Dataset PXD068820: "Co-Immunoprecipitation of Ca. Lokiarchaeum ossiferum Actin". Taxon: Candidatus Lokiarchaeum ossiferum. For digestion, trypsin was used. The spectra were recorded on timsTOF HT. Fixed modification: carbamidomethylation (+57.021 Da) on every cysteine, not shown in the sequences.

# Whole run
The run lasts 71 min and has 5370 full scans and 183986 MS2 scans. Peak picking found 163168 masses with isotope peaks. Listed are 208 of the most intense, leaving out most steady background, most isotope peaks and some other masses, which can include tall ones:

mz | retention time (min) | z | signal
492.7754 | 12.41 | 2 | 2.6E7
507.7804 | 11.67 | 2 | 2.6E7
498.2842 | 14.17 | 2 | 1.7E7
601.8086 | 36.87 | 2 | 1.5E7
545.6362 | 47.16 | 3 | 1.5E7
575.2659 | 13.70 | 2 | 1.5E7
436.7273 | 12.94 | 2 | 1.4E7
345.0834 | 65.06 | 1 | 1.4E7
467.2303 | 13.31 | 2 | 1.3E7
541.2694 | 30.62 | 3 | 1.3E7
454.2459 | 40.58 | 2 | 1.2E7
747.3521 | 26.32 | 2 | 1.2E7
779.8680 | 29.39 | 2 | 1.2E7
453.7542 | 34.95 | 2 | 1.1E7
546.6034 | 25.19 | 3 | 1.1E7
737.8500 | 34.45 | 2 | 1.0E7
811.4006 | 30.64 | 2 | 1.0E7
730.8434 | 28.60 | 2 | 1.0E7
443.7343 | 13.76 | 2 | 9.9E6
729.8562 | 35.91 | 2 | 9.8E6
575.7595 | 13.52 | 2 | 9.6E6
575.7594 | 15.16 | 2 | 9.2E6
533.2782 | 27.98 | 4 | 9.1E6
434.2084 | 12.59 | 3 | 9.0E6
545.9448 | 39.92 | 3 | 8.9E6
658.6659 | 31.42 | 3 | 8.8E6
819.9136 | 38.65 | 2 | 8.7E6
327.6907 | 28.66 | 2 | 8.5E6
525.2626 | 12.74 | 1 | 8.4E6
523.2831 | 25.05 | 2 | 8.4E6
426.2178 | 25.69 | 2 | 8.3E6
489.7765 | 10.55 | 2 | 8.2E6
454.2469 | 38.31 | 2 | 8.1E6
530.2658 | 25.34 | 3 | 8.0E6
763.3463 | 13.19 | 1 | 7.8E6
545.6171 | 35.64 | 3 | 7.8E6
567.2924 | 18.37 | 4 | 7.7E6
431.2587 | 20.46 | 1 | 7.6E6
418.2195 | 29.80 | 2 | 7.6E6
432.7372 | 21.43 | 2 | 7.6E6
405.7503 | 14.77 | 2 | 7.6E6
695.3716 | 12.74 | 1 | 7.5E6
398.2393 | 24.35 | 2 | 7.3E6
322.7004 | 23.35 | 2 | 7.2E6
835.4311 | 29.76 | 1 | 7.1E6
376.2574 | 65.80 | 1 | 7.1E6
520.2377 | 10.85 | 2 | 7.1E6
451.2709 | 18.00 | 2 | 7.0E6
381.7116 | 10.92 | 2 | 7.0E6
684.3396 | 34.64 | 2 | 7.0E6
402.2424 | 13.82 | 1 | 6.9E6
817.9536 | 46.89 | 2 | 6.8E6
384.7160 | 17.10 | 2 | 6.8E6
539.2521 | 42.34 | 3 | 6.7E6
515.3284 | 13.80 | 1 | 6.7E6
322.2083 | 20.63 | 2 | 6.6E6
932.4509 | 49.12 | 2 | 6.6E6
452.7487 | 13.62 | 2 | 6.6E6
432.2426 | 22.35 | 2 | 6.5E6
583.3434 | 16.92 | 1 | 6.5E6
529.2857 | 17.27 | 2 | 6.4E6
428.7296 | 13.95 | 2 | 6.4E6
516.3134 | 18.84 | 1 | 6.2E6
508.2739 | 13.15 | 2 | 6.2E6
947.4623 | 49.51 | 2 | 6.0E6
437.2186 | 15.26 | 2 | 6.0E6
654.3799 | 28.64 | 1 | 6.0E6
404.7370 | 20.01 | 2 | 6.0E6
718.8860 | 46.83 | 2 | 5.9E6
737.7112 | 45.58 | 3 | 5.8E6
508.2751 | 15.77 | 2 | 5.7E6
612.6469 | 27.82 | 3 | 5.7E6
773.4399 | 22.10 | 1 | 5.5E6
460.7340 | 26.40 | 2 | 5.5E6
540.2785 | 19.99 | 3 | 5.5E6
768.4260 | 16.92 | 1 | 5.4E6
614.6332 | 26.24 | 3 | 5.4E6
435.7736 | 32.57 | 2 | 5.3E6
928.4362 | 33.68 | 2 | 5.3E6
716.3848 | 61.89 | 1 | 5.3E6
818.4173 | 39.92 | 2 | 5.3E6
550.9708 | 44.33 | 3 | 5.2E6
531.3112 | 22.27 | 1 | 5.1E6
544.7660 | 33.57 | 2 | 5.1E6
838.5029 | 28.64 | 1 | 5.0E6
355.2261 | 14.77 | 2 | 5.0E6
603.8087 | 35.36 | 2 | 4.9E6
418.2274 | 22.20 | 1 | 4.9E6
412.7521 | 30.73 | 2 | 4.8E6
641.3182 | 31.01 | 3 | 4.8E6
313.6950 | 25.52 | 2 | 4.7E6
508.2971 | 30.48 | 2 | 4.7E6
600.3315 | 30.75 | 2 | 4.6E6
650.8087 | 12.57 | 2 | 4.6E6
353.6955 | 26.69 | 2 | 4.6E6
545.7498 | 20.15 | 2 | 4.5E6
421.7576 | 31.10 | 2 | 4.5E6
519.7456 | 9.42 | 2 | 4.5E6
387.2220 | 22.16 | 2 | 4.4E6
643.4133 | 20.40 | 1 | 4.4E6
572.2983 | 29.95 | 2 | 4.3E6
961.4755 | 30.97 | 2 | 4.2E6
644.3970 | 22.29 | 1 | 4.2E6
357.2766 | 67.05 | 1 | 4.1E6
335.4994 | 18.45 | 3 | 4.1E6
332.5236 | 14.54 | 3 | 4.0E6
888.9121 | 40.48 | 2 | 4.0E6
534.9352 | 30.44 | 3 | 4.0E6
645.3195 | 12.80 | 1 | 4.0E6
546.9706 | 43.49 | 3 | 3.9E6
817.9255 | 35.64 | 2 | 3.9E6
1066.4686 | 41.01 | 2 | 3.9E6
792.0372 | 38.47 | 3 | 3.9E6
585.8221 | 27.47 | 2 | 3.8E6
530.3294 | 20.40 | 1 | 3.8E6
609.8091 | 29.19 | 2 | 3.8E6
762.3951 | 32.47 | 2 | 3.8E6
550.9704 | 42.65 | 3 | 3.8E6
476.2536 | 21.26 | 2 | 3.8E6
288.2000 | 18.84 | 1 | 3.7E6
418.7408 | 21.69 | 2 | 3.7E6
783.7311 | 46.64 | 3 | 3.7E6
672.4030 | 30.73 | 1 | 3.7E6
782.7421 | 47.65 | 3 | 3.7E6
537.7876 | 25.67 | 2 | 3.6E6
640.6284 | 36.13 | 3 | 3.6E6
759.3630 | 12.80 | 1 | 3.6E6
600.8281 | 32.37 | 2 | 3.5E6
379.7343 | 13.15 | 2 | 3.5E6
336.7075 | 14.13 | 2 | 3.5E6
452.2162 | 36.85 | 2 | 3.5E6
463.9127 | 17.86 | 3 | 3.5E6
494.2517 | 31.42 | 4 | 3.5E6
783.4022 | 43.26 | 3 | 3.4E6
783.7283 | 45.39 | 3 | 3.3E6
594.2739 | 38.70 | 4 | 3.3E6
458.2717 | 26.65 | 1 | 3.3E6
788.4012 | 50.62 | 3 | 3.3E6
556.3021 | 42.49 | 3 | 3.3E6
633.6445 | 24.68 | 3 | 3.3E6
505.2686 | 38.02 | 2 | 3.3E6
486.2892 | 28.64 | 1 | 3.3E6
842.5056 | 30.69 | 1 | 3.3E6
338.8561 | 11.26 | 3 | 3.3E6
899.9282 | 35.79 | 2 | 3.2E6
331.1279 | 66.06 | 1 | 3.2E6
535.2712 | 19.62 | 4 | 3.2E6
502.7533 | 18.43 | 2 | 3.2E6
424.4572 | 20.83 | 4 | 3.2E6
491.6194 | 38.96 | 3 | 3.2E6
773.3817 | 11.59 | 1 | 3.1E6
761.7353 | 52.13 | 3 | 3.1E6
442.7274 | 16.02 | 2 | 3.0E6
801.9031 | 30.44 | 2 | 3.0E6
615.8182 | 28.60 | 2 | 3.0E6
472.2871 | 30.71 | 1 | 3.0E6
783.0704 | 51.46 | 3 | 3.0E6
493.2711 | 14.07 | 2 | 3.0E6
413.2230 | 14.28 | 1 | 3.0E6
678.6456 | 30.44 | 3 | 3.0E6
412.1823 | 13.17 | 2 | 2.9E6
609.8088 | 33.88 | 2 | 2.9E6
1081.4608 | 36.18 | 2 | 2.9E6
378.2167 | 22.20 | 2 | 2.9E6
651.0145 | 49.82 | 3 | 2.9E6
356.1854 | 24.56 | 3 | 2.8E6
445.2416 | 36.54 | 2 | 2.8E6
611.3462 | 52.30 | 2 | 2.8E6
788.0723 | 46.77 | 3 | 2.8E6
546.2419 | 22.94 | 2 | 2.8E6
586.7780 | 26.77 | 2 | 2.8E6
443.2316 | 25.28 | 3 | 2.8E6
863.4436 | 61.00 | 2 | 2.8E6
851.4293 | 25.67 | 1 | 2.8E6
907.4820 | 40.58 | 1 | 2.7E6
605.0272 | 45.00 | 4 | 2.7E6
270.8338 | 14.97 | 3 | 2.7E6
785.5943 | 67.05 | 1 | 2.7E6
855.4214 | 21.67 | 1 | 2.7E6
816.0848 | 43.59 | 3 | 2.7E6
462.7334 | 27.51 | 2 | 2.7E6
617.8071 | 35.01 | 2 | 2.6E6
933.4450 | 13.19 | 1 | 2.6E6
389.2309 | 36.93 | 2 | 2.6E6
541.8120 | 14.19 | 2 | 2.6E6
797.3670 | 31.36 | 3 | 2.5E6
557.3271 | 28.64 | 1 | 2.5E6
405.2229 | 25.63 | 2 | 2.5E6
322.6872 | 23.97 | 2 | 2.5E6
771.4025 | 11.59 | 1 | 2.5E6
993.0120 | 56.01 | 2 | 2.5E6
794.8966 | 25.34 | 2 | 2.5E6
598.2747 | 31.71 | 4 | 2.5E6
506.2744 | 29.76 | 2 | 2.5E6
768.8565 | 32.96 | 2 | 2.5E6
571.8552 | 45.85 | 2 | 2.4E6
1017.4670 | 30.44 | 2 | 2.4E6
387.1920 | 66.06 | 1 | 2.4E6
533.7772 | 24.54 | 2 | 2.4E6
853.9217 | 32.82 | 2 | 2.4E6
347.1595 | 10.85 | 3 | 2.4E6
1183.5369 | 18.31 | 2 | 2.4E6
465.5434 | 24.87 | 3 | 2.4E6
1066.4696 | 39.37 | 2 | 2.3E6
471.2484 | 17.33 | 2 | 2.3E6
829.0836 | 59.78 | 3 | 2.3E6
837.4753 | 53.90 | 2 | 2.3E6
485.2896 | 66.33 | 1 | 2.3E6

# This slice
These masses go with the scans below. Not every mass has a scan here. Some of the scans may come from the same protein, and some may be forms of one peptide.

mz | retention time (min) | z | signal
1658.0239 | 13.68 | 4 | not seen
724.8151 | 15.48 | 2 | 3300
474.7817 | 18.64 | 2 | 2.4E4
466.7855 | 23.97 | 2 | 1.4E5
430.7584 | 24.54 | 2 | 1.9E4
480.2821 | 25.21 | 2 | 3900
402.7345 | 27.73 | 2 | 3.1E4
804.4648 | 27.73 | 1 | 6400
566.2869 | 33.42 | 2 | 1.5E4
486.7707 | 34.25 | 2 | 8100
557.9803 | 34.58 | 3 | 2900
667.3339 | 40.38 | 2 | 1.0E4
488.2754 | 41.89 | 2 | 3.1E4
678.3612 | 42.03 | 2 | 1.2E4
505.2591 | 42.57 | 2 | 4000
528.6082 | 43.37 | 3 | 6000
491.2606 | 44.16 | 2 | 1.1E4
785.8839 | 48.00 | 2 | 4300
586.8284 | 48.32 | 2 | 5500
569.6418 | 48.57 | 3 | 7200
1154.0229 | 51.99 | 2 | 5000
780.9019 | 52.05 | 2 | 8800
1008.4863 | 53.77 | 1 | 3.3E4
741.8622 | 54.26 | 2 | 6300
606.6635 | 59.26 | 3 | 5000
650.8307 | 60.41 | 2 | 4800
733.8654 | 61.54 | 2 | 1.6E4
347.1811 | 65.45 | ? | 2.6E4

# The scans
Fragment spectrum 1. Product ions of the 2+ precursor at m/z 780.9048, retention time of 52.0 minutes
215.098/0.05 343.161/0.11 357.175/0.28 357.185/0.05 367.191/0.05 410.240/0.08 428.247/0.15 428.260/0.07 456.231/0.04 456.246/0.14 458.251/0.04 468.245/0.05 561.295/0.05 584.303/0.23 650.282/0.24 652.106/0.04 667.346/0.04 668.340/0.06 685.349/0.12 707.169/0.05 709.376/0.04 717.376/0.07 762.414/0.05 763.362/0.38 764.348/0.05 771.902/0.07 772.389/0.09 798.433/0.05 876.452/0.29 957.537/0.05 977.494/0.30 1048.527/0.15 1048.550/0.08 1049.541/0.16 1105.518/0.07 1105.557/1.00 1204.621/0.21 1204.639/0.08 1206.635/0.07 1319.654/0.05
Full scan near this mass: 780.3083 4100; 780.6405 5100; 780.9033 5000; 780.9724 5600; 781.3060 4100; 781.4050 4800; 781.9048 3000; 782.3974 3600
Fragment annotation: 357.175 is b3; 428.247 is a4; 456.246 is b4; 771.902 is precursor-H2O++; 772.389 is y7; 1048.550 is y9; 1105.557 is y10; 1204.639 is y11
Possible peptides:
1) ENLVGYLLDPNTGR, probability 40%
2) none of these, probability 60%

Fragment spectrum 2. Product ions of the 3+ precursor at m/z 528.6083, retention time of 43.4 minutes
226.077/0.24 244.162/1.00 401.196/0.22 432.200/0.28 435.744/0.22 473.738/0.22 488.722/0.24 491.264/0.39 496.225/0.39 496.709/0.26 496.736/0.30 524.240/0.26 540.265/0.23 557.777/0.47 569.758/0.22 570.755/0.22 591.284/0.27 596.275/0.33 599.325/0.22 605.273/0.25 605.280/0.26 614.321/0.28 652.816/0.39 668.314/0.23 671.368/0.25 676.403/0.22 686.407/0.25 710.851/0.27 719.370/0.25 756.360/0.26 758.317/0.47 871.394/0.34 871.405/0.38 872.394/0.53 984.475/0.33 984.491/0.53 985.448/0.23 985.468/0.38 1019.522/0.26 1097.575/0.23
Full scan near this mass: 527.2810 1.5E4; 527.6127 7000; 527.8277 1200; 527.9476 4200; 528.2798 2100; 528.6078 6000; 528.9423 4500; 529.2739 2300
Fragment annotation: 244.162 is y2; 435.744 is y8++; 491.264 is y9-H2O++; 496.225 is b9-H2O++; 557.777 is y10++; 569.758 is b10-H2O++; 605.280 is b11-H2O++; 614.321 is y11++; 676.403 is y6; 719.370 is y13-H2O++
Possible peptides:
1) QDLIDEGHTFAIPK, probability 90%
Source protein: GTP-binding protein (NEF87_001439, A0ABY6HRF0)

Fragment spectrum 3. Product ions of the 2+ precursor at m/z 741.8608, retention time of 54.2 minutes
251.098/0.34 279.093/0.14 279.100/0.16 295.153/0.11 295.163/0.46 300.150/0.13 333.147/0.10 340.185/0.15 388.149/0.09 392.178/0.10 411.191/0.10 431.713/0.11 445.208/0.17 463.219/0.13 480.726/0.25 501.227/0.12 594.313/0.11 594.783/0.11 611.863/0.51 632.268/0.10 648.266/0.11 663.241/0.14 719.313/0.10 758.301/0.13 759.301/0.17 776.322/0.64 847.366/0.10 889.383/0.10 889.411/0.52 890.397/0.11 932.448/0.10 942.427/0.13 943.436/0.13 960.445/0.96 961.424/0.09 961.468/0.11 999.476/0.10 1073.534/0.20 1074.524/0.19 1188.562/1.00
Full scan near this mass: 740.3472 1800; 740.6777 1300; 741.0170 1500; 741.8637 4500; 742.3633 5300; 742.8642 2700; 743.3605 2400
Fragment annotation: 279.100 is internal-DY; 295.163 is y2; 388.149 is internal-SQGD; 392.178 is y3-H2O; 463.219 is internal-AIDY; 501.227 is b5; 594.313 is y5; 648.266 is b6; 758.301 is b7-H2O; 759.301 is b7-NH3; 776.322 is b7; 889.411 is b8; 932.448 is a9; 942.427 is b9-H2O; 943.436 is b9-NH3; 960.445 is b9; 1073.534 is b10; 1188.562 is b11
Possible peptides:
1) ISQGDM[Oxidation]QLAIDYL, probability 99%
Source protein: DNA-binding protein HMt-2 (NEF87_005109, A0ABY6I2C3)

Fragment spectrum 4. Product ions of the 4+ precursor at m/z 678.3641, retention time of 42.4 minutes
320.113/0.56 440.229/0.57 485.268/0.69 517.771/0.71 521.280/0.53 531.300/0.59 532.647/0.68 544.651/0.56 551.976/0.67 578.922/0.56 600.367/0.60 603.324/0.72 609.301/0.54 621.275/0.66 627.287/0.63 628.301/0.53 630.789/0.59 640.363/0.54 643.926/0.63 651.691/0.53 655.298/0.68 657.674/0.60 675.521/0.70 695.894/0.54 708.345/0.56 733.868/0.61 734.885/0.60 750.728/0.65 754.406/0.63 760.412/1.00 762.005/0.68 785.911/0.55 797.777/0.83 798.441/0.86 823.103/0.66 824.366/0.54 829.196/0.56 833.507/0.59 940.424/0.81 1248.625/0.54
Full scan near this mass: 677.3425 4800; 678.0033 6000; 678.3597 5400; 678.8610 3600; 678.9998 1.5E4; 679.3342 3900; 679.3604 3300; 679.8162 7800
Fragment annotation: no ion series assigned
Possible peptides: unknown

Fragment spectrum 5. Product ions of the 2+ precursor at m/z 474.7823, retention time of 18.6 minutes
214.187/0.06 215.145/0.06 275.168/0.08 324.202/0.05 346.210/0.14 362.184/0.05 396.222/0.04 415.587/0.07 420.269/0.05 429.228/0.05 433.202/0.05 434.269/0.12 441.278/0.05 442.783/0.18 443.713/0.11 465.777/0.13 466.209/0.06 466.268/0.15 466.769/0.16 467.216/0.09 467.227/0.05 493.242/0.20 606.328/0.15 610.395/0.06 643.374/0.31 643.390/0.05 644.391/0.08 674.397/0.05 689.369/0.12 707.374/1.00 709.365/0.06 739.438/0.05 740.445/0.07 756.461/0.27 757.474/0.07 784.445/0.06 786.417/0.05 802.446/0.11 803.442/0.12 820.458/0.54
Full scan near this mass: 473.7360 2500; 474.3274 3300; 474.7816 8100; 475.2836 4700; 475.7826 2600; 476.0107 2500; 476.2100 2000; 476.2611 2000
Fragment annotation: 275.168 is y2; 346.210 is y3; 442.783 is precursor-CH4SO++; 465.777 is precursor-H2O++; 466.268 is precursor-NH3++; 466.769 is precursor-NH3++ isotope; 493.242 is y4; 606.328 is y5; 610.395 is b6-CH4SO; 643.374 is y6-CH4SO; 674.397 is b6; 689.369 is y6-H2O; 707.374 is y6; 756.461 is y7-CH4SO; 784.445 is b7-H2O; 802.446 is b7; 803.442 is y7-NH3; 820.458 is y7
Possible peptides:
1) KLTIM[Oxidation]AQK, probability 99%
Source protein: DNA-binding protein HMt-2 (NEF87_005109, A0ABY6I2C3)

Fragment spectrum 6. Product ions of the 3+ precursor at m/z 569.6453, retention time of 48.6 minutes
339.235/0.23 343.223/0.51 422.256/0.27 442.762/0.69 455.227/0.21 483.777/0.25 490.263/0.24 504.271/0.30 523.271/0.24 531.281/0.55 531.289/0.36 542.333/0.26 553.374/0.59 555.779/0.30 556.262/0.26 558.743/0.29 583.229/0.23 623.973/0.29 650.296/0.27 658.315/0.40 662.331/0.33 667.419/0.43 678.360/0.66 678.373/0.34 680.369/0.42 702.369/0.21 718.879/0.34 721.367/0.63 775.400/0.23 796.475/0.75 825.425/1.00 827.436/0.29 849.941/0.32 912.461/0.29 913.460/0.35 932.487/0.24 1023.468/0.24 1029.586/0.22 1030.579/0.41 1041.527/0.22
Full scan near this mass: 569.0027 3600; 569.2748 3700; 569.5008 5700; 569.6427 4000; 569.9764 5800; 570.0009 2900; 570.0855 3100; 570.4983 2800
Fragment annotation: 339.235 is b3; 531.289 is y4; 553.374 is b5; 667.419 is b6; 678.360 is y5; 825.425 is y6; 912.461 is y7; 1029.586 is b9
Possible peptides:
1) KPITLNQSFFNLER, probability 99%
Source protein: Regulator of RpoS (NEF87_003763, A0ABY6HVV7)

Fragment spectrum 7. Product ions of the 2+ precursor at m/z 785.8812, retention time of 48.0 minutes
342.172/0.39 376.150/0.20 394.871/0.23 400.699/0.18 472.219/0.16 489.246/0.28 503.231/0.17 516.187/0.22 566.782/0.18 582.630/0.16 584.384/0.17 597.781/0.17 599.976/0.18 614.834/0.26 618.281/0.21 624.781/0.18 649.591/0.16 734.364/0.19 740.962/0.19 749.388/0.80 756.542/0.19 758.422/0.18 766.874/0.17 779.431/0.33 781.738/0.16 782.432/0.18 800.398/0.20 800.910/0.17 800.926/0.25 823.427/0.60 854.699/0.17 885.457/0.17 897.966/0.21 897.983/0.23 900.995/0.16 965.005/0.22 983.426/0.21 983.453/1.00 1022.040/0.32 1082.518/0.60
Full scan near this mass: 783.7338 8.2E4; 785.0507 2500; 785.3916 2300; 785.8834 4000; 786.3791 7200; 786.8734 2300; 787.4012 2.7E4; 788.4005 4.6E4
Fragment annotation: 342.172 is b3; 472.219 is b4-NH3; 489.246 is b4; 823.427 is y7; 983.453 is y8; 1082.518 is y9
Possible peptides:
1) INNFVCFEDATIK, probability 85%
2) none of these, probability 15%
Source protein: ATP-dependent endonuclease (NEF87_004852, A0ABY6I0B8)

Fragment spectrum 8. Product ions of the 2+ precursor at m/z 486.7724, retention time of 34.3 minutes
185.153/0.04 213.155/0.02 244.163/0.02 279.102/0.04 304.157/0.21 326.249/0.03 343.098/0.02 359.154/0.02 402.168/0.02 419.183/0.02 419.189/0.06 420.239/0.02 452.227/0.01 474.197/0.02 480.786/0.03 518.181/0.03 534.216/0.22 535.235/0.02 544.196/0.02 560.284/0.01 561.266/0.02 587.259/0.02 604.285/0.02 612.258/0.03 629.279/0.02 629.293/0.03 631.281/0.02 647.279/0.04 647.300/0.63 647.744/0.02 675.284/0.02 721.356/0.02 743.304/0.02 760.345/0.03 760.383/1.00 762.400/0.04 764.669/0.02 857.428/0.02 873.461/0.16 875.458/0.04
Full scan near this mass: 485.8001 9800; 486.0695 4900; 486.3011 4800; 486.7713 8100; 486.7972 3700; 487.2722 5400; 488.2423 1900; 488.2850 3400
Fragment annotation: 419.189 is y3; 534.216 is y4; 629.293 is y5-H2O; 647.300 is y5; 760.383 is y6; 873.461 is y7
Possible peptides:
1) VLIIDDER, probability 99%
Source protein: Regulator of RpoS (NEF87_003763, A0ABY6HVV7)

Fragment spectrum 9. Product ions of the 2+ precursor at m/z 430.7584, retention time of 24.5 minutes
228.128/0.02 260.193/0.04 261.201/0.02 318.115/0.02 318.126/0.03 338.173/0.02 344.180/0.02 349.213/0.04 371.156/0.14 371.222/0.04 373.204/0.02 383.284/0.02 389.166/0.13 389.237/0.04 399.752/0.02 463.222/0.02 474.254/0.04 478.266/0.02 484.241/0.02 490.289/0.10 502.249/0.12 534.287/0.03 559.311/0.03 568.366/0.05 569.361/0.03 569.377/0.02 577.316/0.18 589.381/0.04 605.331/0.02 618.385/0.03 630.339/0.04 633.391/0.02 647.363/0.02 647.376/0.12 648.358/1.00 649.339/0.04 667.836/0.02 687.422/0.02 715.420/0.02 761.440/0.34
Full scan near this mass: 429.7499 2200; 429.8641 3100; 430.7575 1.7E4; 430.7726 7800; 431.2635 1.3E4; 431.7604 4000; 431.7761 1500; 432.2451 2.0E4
Fragment annotation: 260.193 is y2; 318.126 is internal-STE; 344.180 is internal-TEI; 371.222 is b4; 373.204 is internal-LAST; 389.166 is internal-ASTE; 389.237 is y3; 490.289 is y4; 559.311 is y5-H2O; 577.316 is y5; 630.339 is y6-H2O; 648.358 is y6; 761.440 is y7
Possible peptides:
1) VLASTEIK, probability 99%
Source protein: Uncharacterized protein (NEF87_003055, A0ABY6HTC5)

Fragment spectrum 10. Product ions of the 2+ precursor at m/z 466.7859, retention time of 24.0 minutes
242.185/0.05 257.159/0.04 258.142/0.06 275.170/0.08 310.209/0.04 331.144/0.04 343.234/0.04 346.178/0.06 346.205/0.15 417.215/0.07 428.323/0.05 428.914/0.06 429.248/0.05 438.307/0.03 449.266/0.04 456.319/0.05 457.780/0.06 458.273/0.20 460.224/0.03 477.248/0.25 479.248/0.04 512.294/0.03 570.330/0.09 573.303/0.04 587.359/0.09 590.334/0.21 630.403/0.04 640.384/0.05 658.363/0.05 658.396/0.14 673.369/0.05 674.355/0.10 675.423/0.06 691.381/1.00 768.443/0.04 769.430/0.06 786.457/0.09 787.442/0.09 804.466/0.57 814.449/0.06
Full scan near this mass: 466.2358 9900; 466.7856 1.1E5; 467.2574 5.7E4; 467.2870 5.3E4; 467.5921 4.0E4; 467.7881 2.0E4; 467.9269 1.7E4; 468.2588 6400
Against scan 5, the neutral mass is about 15.99 Da lighter. Shared peaks include that scan's y2 and y3. Moved by the same mass: scan 5's b6 to 658.396, b7 to 786.457, y4 to 477.248, y5 to 590.334, y6 to 691.381.
Fragment annotation: 242.185 is b2; 257.159 is y2-H2O; 258.142 is y2-NH3; 275.170 is y2; 331.144 is internal-MAQ; 343.234 is b3; 346.178 is internal-TIM; 346.205 is y3; 417.215 is internal-TIMA; 428.323 is a4; 438.307 is b4-H2O; 456.319 is b4; 457.780 is precursor-H2O++; 458.273 is precursor-NH3++; 460.224 is y4-NH3; 477.248 is y4; 570.330 is b5-NH3; 573.303 is y5-NH3; 587.359 is b5; 590.334 is y5; 630.403 is a6; 640.384 is b6-H2O; 658.396 is b6; 673.369 is y6-H2O; 674.355 is y6-NH3; 691.381 is y6; 768.443 is b7-H2O; 769.430 is b7-NH3; 786.457 is b7; 787.442 is y7-NH3; 804.466 is y7
Possible peptides:
1) KLTIMAQK, probability 99%
Source protein: DNA-binding protein HMt-2 (NEF87_005109, A0ABY6I2C3)

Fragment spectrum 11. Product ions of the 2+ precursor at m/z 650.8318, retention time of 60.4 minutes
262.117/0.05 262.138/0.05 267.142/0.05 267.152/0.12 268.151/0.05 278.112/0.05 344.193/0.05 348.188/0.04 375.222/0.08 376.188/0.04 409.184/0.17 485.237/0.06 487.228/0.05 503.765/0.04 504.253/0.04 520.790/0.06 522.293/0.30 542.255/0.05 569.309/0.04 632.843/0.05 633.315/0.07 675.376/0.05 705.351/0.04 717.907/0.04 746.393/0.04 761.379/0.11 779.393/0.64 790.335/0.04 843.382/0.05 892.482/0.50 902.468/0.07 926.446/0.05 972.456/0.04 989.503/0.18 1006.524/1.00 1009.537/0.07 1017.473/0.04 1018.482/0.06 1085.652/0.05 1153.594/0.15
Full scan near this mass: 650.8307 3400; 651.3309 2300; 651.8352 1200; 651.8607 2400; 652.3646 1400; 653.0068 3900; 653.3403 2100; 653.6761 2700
Fragment annotation: 262.117 is internal-FN; 262.138 is y2; 267.152 is a2; 375.222 is y3; 376.188 is internal-FID; 409.184 is b3; 485.237 is internal-NLEQ; 503.765 is y8++; 504.253 is b4-H2O; 522.293 is y4; 633.315 is b5-H2O; 761.379 is y6-H2O; 779.393 is y6; 892.482 is y7; 926.446 is b7; 989.503 is y8-NH3; 1006.524 is y8; 1153.594 is y9
Possible peptides:
1) FFNLEQFIDK, probability 99%
Source protein: ATP-dependent endonuclease (NEF87_004852, A0ABY6I0B8)

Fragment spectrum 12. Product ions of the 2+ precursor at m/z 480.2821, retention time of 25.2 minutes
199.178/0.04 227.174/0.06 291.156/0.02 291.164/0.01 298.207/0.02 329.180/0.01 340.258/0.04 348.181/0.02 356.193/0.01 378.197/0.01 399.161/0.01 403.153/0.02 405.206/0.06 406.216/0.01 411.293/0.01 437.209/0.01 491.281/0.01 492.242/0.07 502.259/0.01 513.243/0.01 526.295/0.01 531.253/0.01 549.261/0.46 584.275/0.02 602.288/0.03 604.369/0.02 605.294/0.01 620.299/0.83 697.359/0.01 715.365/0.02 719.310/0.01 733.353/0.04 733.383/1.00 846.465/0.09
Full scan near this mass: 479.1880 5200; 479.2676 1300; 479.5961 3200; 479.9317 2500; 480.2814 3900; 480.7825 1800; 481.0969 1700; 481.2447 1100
Fragment annotation: 199.178 is a2; 227.174 is b2; 291.164 is y3; 329.180 is internal-IAGS; 340.258 is b3; 348.181 is y4; 405.206 is y5; 411.293 is b4; 492.242 is y6; 531.253 is y7-H2O; 549.261 is y7; 602.288 is y8-H2O; 620.299 is y8; 715.365 is y9-H2O; 733.383 is y9; 846.465 is y10
Possible peptides:
1) LIIAGSGGSGK, probability 99%
Source protein: GTP-binding protein (NEF87_001439, A0ABY6HRF0)

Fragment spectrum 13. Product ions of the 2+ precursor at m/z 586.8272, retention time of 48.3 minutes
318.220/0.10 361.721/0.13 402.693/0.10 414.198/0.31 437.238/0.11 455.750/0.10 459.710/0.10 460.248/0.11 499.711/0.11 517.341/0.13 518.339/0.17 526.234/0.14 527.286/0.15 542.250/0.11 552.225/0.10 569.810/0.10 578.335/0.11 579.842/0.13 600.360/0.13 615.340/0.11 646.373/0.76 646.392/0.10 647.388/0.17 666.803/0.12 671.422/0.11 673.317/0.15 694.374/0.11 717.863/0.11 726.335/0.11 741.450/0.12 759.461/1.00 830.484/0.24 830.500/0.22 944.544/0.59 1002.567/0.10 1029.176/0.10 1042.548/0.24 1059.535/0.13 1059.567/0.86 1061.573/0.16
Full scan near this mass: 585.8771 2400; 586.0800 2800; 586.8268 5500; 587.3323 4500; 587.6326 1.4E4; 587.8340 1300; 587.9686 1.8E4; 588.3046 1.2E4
Fragment annotation: 414.198 is b4; 517.341 is y5; 527.286 is b5; 646.373 is y6; 726.335 is b7-NH3; 741.450 is y7-H2O; 759.461 is y7; 830.500 is y8; 944.544 is y9; 1042.548 is y10-NH3; 1059.567 is y10
Possible peptides:
1) IDNAIESLIGK, probability 99%
Source protein: ATP-dependent endonuclease (NEF87_004852, A0ABY6I0B8)

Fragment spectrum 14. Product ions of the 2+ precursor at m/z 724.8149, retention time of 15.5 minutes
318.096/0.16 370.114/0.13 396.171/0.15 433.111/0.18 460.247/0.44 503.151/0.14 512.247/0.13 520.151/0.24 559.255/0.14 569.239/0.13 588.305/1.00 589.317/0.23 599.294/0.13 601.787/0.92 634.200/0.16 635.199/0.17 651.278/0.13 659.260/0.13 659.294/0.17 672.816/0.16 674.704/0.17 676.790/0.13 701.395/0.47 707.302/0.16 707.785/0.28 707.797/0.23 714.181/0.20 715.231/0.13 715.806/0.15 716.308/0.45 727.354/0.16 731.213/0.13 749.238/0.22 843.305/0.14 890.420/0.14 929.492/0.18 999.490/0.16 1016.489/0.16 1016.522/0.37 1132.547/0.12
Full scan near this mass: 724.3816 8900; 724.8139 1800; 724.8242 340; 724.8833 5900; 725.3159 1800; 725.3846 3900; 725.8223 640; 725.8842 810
Fragment annotation: 318.096 is b3; 460.247 is y4; 520.151 is b5; 588.305 is y5; 634.200 is b6; 701.395 is y6; 715.806 is precursor-H2O++; 716.308 is precursor-NH3++; 731.213 is b7-NH3; 843.305 is b8-H2O; 929.492 is y8; 999.490 is y9-NH3; 1016.522 is y9
Possible peptides:
1) DDSDSNNIQNQAK, probability 99%
Source protein: Regulator of RpoS (NEF87_003763, A0ABY6HVV7)

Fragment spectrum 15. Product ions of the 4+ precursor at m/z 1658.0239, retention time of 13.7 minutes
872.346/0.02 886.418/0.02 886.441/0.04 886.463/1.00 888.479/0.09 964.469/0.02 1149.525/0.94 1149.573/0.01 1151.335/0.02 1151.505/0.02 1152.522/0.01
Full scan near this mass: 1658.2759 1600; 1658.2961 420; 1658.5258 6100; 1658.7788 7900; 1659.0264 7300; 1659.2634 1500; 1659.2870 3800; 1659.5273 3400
Fragment annotation: no ion series assigned
Possible peptides: unassigned

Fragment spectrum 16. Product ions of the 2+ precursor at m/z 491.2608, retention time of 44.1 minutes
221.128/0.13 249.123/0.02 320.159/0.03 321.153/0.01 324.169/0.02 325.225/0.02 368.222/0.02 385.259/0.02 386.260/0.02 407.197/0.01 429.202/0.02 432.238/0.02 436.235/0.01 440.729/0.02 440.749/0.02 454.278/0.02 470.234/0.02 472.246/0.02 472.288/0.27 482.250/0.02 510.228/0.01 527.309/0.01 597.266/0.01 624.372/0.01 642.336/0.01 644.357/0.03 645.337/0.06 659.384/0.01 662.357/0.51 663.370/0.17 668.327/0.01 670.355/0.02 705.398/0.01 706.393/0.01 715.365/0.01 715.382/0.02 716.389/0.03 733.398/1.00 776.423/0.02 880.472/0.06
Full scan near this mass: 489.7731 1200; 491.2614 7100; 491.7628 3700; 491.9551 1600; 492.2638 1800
Fragment annotation: 221.128 is a2; 249.123 is b2; 320.159 is b3; 368.222 is y3-NH3; 385.259 is y3; 440.729 is y7++; 454.278 is y4-H2O; 472.288 is y4; 482.250 is precursor-H2O++; 510.228 is b4; 597.266 is b5; 644.357 is y5-H2O; 645.337 is y5-NH3; 662.357 is y5; 715.382 is y6-H2O; 733.398 is y6; 880.472 is y7
Possible peptides:
1) TFAW[Trp->Kynurenin]SPLR, probability 90%
Source protein: DNA-binding protein HMt-2 (NEF87_005109, A0ABY6I2C3)

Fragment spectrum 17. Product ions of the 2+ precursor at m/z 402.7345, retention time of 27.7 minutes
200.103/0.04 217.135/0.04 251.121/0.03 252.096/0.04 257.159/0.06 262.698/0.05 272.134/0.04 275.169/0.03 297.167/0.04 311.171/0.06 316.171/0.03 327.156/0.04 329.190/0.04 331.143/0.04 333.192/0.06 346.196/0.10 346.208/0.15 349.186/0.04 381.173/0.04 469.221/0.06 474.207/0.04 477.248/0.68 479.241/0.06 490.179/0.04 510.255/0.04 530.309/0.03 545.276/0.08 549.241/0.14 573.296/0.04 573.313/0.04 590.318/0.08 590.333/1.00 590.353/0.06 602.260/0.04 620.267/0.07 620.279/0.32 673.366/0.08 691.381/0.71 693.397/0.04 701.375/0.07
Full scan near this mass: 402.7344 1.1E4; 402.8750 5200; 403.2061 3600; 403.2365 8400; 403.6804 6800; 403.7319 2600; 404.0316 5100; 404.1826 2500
Compared with scan 10, the neutral mass is about 128.10 Da lighter. Recurring here: that scan's y2, y3, y4, y5 and y6.
Fragment annotation: 200.103 is internal-AQ; 257.159 is y2-H2O; 275.169 is y2; 316.171 is internal-IMA; 331.143 is internal-MAQ; 346.196 is y6++; 346.208 is y3; 477.248 is y4; 530.309 is b5; 573.313 is y5-NH3; 590.333 is y5; 673.366 is y6-H2O; 691.381 is y6
Possible peptides:
1) LTIMAQK, probability 99%
Source protein: DNA-binding protein HMt-2 (NEF87_005109, A0ABY6I2C3)

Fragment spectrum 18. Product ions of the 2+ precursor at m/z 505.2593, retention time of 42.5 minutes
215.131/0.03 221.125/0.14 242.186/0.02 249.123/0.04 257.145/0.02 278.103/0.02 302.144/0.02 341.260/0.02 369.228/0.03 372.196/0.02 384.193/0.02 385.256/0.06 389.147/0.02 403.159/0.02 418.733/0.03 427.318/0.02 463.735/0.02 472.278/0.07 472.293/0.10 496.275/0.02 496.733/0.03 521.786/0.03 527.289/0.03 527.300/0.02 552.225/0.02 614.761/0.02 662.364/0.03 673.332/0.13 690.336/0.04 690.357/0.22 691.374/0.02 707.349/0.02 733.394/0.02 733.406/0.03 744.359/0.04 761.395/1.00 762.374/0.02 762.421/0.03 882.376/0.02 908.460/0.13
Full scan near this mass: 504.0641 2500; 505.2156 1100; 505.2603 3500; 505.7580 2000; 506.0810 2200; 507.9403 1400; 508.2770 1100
Compared with scan 16, the neutral mass is about 28.00 Da heavier. Recurring here: scan 16's b2 and y3. Shifted by that mass: scan 16's y5 to 690.357, y6 to 761.395, y7 to 908.460.
Fragment annotation: 221.125 is a2; 249.123 is b2; 372.196 is y6-H2O++; 385.256 is y3; 403.159 is internal-W[Dioxidation]SP; 673.332 is y5-NH3; 690.357 is y5; 761.395 is y6; 908.460 is y7
Possible peptides:
1) TFAW[Dioxidation]SPLR, probability 90%
Source protein: DNA-binding protein HMt-2 (NEF87_005109, A0ABY6I2C3)

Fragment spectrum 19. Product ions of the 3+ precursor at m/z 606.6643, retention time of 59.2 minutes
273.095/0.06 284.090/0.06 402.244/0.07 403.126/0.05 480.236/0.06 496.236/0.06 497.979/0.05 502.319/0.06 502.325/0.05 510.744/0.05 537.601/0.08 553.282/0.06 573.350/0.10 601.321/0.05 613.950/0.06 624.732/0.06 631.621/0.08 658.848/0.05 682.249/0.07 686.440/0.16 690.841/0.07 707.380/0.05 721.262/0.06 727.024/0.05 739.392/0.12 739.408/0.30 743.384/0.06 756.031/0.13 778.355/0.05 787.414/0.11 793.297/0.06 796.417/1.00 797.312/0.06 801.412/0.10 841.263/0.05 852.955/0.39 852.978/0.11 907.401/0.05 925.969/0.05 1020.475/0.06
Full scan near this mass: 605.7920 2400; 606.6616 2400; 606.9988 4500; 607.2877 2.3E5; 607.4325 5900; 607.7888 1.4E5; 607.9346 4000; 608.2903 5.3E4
Fragment annotation: 502.325 is y4; 573.350 is y5; 658.848 is b12++; 686.440 is y6; 787.414 is y14-H2O++; 796.417 is y14++; 852.955 is y15++
Possible peptides:
1) ILDSSMKDELIAIIEK, probability 90%
Source protein: ATP-dependent endonuclease (NEF87_004852, A0ABY6I0B8)

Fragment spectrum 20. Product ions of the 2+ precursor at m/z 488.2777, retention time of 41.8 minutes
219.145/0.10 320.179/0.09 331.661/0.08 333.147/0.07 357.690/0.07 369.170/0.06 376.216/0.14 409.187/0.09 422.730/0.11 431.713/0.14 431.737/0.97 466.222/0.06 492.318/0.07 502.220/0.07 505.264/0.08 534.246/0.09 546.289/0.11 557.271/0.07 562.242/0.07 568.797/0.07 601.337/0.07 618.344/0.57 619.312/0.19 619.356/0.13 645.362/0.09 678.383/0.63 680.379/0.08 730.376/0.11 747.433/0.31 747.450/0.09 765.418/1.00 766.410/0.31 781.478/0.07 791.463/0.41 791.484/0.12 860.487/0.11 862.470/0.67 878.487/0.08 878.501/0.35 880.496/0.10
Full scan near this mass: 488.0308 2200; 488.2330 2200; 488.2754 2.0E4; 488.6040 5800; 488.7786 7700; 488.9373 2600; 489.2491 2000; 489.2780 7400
Fragment annotation: 492.318 is y4; 678.383 is y6; 730.376 is b7; 791.463 is y7; 860.487 is y8-H2O; 878.501 is y8
Possible peptides:
1) PSIGEFVVK, probability 95%
Source protein: Uncharacterized protein (NEF87_003055, A0ABY6HTC5)
Likely also present: LPFLEASAK, charge 2, m/z 488.28; its peaks: 376.216 is y4; 505.264 is y5; 618.344 is y6; 765.418 is y7; 862.470 is y8

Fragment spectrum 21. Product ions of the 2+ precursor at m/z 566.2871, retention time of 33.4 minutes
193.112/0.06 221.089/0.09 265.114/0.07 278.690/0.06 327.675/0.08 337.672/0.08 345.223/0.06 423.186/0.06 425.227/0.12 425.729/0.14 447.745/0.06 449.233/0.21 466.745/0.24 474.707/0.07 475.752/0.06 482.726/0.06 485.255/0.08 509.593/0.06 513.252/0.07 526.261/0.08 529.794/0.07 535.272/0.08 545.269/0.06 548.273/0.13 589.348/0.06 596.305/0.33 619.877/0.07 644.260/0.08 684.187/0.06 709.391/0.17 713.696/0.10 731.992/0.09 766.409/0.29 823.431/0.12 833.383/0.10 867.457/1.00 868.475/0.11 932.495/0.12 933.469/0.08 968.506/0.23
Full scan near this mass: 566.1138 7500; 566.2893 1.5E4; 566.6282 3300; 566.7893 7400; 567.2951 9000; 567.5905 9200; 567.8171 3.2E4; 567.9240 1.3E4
Fragment annotation: 265.114 is b2; 423.186 is b4; 425.227 is y9-H2O++; 449.233 is y5; 475.752 is y10-H2O++; 596.305 is y6; 709.391 is y7; 766.409 is y8; 867.457 is y9; 968.506 is y10
Possible peptides:
1) YTTGLFSGGTK, probability 99%
Source protein: GTP-binding protein (NEF87_001439, A0ABY6HRF0)

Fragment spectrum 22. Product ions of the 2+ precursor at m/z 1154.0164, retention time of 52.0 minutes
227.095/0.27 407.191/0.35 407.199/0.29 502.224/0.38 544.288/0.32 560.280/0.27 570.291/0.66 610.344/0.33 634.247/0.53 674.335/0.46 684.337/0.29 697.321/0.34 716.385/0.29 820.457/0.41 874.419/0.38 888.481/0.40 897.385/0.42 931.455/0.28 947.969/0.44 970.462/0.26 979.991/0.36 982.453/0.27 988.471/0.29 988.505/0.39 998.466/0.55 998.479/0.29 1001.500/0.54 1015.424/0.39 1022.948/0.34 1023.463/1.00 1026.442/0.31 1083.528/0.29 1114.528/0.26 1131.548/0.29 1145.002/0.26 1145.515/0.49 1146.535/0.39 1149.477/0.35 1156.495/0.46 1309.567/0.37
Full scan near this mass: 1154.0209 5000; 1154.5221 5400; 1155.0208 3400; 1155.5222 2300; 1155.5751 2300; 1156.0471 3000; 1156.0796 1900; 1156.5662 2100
Fragment annotation: 407.191 is b4; 570.291 is y4; 684.337 is y5; 697.321 is y12-H2O++; 998.466 is y8; 1022.948 is y18++; 1145.002 is precursor-H2O++; 1145.515 is precursor-NH3++; 1309.567 is b12
Possible peptides:
1) YVGSCSEIENAVEANNFFEK, probability 90%
Source protein: ATP-dependent endonuclease (NEF87_004852, A0ABY6I0B8)

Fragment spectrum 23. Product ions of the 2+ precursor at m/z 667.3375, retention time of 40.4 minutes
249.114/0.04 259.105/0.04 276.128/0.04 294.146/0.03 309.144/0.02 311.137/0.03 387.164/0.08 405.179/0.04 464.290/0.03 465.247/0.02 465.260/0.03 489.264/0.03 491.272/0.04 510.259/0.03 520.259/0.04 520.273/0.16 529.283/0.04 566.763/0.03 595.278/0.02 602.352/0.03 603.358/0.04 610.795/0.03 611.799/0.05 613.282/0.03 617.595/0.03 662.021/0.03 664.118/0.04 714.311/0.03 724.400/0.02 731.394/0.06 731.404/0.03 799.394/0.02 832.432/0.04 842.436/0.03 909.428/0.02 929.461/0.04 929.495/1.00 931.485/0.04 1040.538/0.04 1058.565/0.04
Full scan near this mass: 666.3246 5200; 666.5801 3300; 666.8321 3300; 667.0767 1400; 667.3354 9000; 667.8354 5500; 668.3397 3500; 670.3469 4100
Fragment annotation: 259.105 is b2-H2O; 387.164 is b3-H2O; 405.179 is b3; 465.247 is y9++; 489.264 is y5; 520.273 is y10-H2O++; 529.283 is y10++; 602.352 is y6; 613.282 is internal-PTEIGD; 714.311 is b6-H2O; 731.394 is y7; 832.432 is y8; 929.495 is y9; 1040.538 is y10-NH3
Possible peptides:
1) EFQPTEIGDGLK, probability 99%
Source protein: ATP-dependent endonuclease (NEF87_004852, A0ABY6I0B8)

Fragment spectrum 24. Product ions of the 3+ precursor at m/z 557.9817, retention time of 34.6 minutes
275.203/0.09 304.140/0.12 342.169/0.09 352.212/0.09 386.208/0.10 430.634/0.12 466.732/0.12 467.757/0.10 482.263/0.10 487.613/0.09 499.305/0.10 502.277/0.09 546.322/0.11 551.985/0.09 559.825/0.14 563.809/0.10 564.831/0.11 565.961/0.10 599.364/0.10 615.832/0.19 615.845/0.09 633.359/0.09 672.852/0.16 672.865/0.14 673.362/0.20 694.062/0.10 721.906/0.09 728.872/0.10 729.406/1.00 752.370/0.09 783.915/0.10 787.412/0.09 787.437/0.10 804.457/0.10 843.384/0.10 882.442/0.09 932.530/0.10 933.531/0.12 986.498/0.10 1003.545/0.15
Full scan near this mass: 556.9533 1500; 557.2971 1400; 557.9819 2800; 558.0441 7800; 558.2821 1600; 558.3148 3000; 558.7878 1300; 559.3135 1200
Fragment annotation: 275.203 is y2; 502.277 is y9++; 551.985 is precursor-H2O+++; 615.845 is y11++; 672.865 is y12++; 673.362 is y12++ isotope; 729.406 is y13++; 787.437 is y7-NH3; 804.457 is y7; 932.530 is y8; 1003.545 is y9
Possible peptides:
1) TLLNNIAQNNSTLKK, probability 99%
Source protein: Regulator of RpoS (NEF87_003763, A0ABY6HVV7)

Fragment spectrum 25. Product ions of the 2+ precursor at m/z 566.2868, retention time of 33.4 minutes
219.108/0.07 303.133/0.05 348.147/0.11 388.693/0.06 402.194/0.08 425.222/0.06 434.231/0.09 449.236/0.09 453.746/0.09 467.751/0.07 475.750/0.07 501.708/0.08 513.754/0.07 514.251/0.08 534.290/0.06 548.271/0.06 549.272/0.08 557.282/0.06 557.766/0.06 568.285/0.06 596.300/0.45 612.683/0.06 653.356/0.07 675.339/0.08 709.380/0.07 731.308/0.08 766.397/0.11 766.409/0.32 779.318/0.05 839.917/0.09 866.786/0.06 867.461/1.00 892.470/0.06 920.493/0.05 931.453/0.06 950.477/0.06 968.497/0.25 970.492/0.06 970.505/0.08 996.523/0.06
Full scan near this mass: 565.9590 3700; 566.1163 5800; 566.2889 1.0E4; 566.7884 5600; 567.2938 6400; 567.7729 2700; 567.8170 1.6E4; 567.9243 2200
Same precursor as scan 21 and at about the same time. Shared peaks include that scan's y5, y6, y7, y8, y9 and y10.
Fragment annotation: 425.222 is y9-H2O++; 434.231 is y9++; 449.236 is y5; 475.750 is y10-H2O++; 557.282 is precursor-H2O++; 557.766 is precursor-NH3++; 596.300 is y6; 709.380 is y7; 766.409 is y8; 867.461 is y9; 950.477 is y10-H2O; 968.497 is y10
Possible peptides:
1) YTTGLFSGGTK, probability 99%
Source protein: GTP-binding protein (NEF87_001439, A0ABY6HRF0)

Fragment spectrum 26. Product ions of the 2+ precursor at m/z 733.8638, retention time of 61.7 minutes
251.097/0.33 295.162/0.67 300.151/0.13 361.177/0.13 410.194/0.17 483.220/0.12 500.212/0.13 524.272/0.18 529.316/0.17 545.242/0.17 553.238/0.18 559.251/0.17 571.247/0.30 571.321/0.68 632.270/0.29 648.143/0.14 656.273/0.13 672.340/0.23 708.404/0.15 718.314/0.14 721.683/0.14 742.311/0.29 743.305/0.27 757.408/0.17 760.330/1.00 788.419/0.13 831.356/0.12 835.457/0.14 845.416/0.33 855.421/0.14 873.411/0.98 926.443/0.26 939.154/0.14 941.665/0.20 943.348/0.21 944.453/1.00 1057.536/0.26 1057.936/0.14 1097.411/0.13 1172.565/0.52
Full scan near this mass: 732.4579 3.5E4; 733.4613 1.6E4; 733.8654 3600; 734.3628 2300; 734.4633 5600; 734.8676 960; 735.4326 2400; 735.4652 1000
Against scan 3, the neutral mass is about 15.99 Da lighter. Shared peaks include that scan's y2. Shifted by that mass: that scan's b6 to 632.270, b7 to 760.330, b8 to 873.411, b9 to 944.453, b10 to 1057.536.
Fragment annotation: 295.162 is y2; 410.194 is y3; 483.220 is b5-H2O; 632.270 is b6; 742.311 is b7-H2O; 743.305 is b7-NH3; 760.330 is b7; 835.457 is y7; 845.416 is a8; 873.411 is b8; 926.443 is b9-H2O; 944.453 is b9; 1057.536 is b10; 1172.565 is b11
Possible peptides:
1) ISQGDMQLAIDYL, probability 99%
Source protein: DNA-binding protein HMt-2 (NEF87_005109, A0ABY6I2C3)

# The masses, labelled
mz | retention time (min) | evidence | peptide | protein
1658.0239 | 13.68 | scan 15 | unlabelled | -
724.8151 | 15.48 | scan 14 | DDSDSNNIQNQAK | Regulator of RpoS (A0ABY6HVV7)
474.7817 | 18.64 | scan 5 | KLTIM[Oxidation]AQK | DNA-binding protein HMt-2 (A0ABY6I2C3)
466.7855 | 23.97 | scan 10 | KLTIMAQK | DNA-binding protein HMt-2 (A0ABY6I2C3)
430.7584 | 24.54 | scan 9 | VLASTEIK | Uncharacterized protein (A0ABY6HTC5)
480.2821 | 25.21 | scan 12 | LIIAGSGGSGK | GTP-binding protein (A0ABY6HRF0)
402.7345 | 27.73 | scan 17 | LTIMAQK | DNA-binding protein HMt-2 (A0ABY6I2C3)
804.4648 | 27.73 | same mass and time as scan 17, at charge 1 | LTIMAQK | DNA-binding protein HMt-2 (A0ABY6I2C3)
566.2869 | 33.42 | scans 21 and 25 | YTTGLFSGGTK | GTP-binding protein (A0ABY6HRF0)
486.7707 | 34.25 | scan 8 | VLIIDDER | Regulator of RpoS (A0ABY6HVV7)
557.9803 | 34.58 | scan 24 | TLLNNIAQNNSTLKK | Regulator of RpoS (A0ABY6HVV7)
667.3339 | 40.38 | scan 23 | EFQPTEIGDGLK | ATP-dependent endonuclease (A0ABY6I0B8)
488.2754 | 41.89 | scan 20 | PSIGEFVVK | Uncharacterized protein (A0ABY6HTC5)
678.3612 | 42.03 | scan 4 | unlabelled | -
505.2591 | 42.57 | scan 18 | TFAW[Dioxidation]SPLR | DNA-binding protein HMt-2 (A0ABY6I2C3)
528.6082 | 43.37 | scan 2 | QDLIDEGHTFAIPK | GTP-binding protein (A0ABY6HRF0)
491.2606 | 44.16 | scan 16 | TFAW[Trp->Kynurenin]SPLR | DNA-binding protein HMt-2 (A0ABY6I2C3)
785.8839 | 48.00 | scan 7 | INNFVCFEDATIK | ATP-dependent endonuclease (A0ABY6I0B8)
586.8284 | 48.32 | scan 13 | IDNAIESLIGK | ATP-dependent endonuclease (A0ABY6I0B8)
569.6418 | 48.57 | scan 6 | KPITLNQSFFNLER | Regulator of RpoS (A0ABY6HVV7)
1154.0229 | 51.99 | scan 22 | YVGSCSEIENAVEANNFFEK | ATP-dependent endonuclease (A0ABY6I0B8)
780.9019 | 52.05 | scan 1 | ENLVGYLLDPNTGR (only a guess) | -
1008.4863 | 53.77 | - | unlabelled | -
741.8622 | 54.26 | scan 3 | ISQGDM[Oxidation]QLAIDYL | DNA-binding protein HMt-2 (A0ABY6I2C3)
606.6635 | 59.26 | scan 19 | ILDSSMKDELIAIIEK | ATP-dependent endonuclease (A0ABY6I0B8)
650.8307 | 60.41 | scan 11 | FFNLEQFIDK | ATP-dependent endonuclease (A0ABY6I0B8)
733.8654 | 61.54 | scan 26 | ISQGDMQLAIDYL | DNA-binding protein HMt-2 (A0ABY6I2C3)
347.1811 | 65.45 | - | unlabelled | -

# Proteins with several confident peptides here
- Scans 2, 12, 21 and 25: 3 peptides of GTP-binding protein (NEF87_001439, A0ABY6HRF0). These scans cover residues 8-18, 25-35 and 120-133 of its 176 residues.
- Scans 3, 5, 10, 16, 17, 18 and 26: 4 peptides of DNA-binding protein HMt-2 (NEF87_005109, A0ABY6I2C3). These scans cover residues 7-14, 43-50 and 60-72 of its 72 residues.
- Scans 6, 8, 14 and 24: 4 peptides of Regulator of RpoS (NEF87_003763, A0ABY6HVV7). These scans cover residues 13-33, 156-169 and 208-222 of its 229 residues.
- Scans 7, 11, 13, 19, 22 and 23: 6 peptides of ATP-dependent endonuclease (NEF87_004852, A0ABY6I0B8). These scans cover residues 8-20, 55-64, 172-187, 250-261, 421-440 and 470-480 of its 591 residues.
- Scans 9 and 20: 2 peptides of Uncharacterized protein (NEF87_003055, A0ABY6HTC5). These scans cover residues 2-10 and 25-32 of its 39 residues.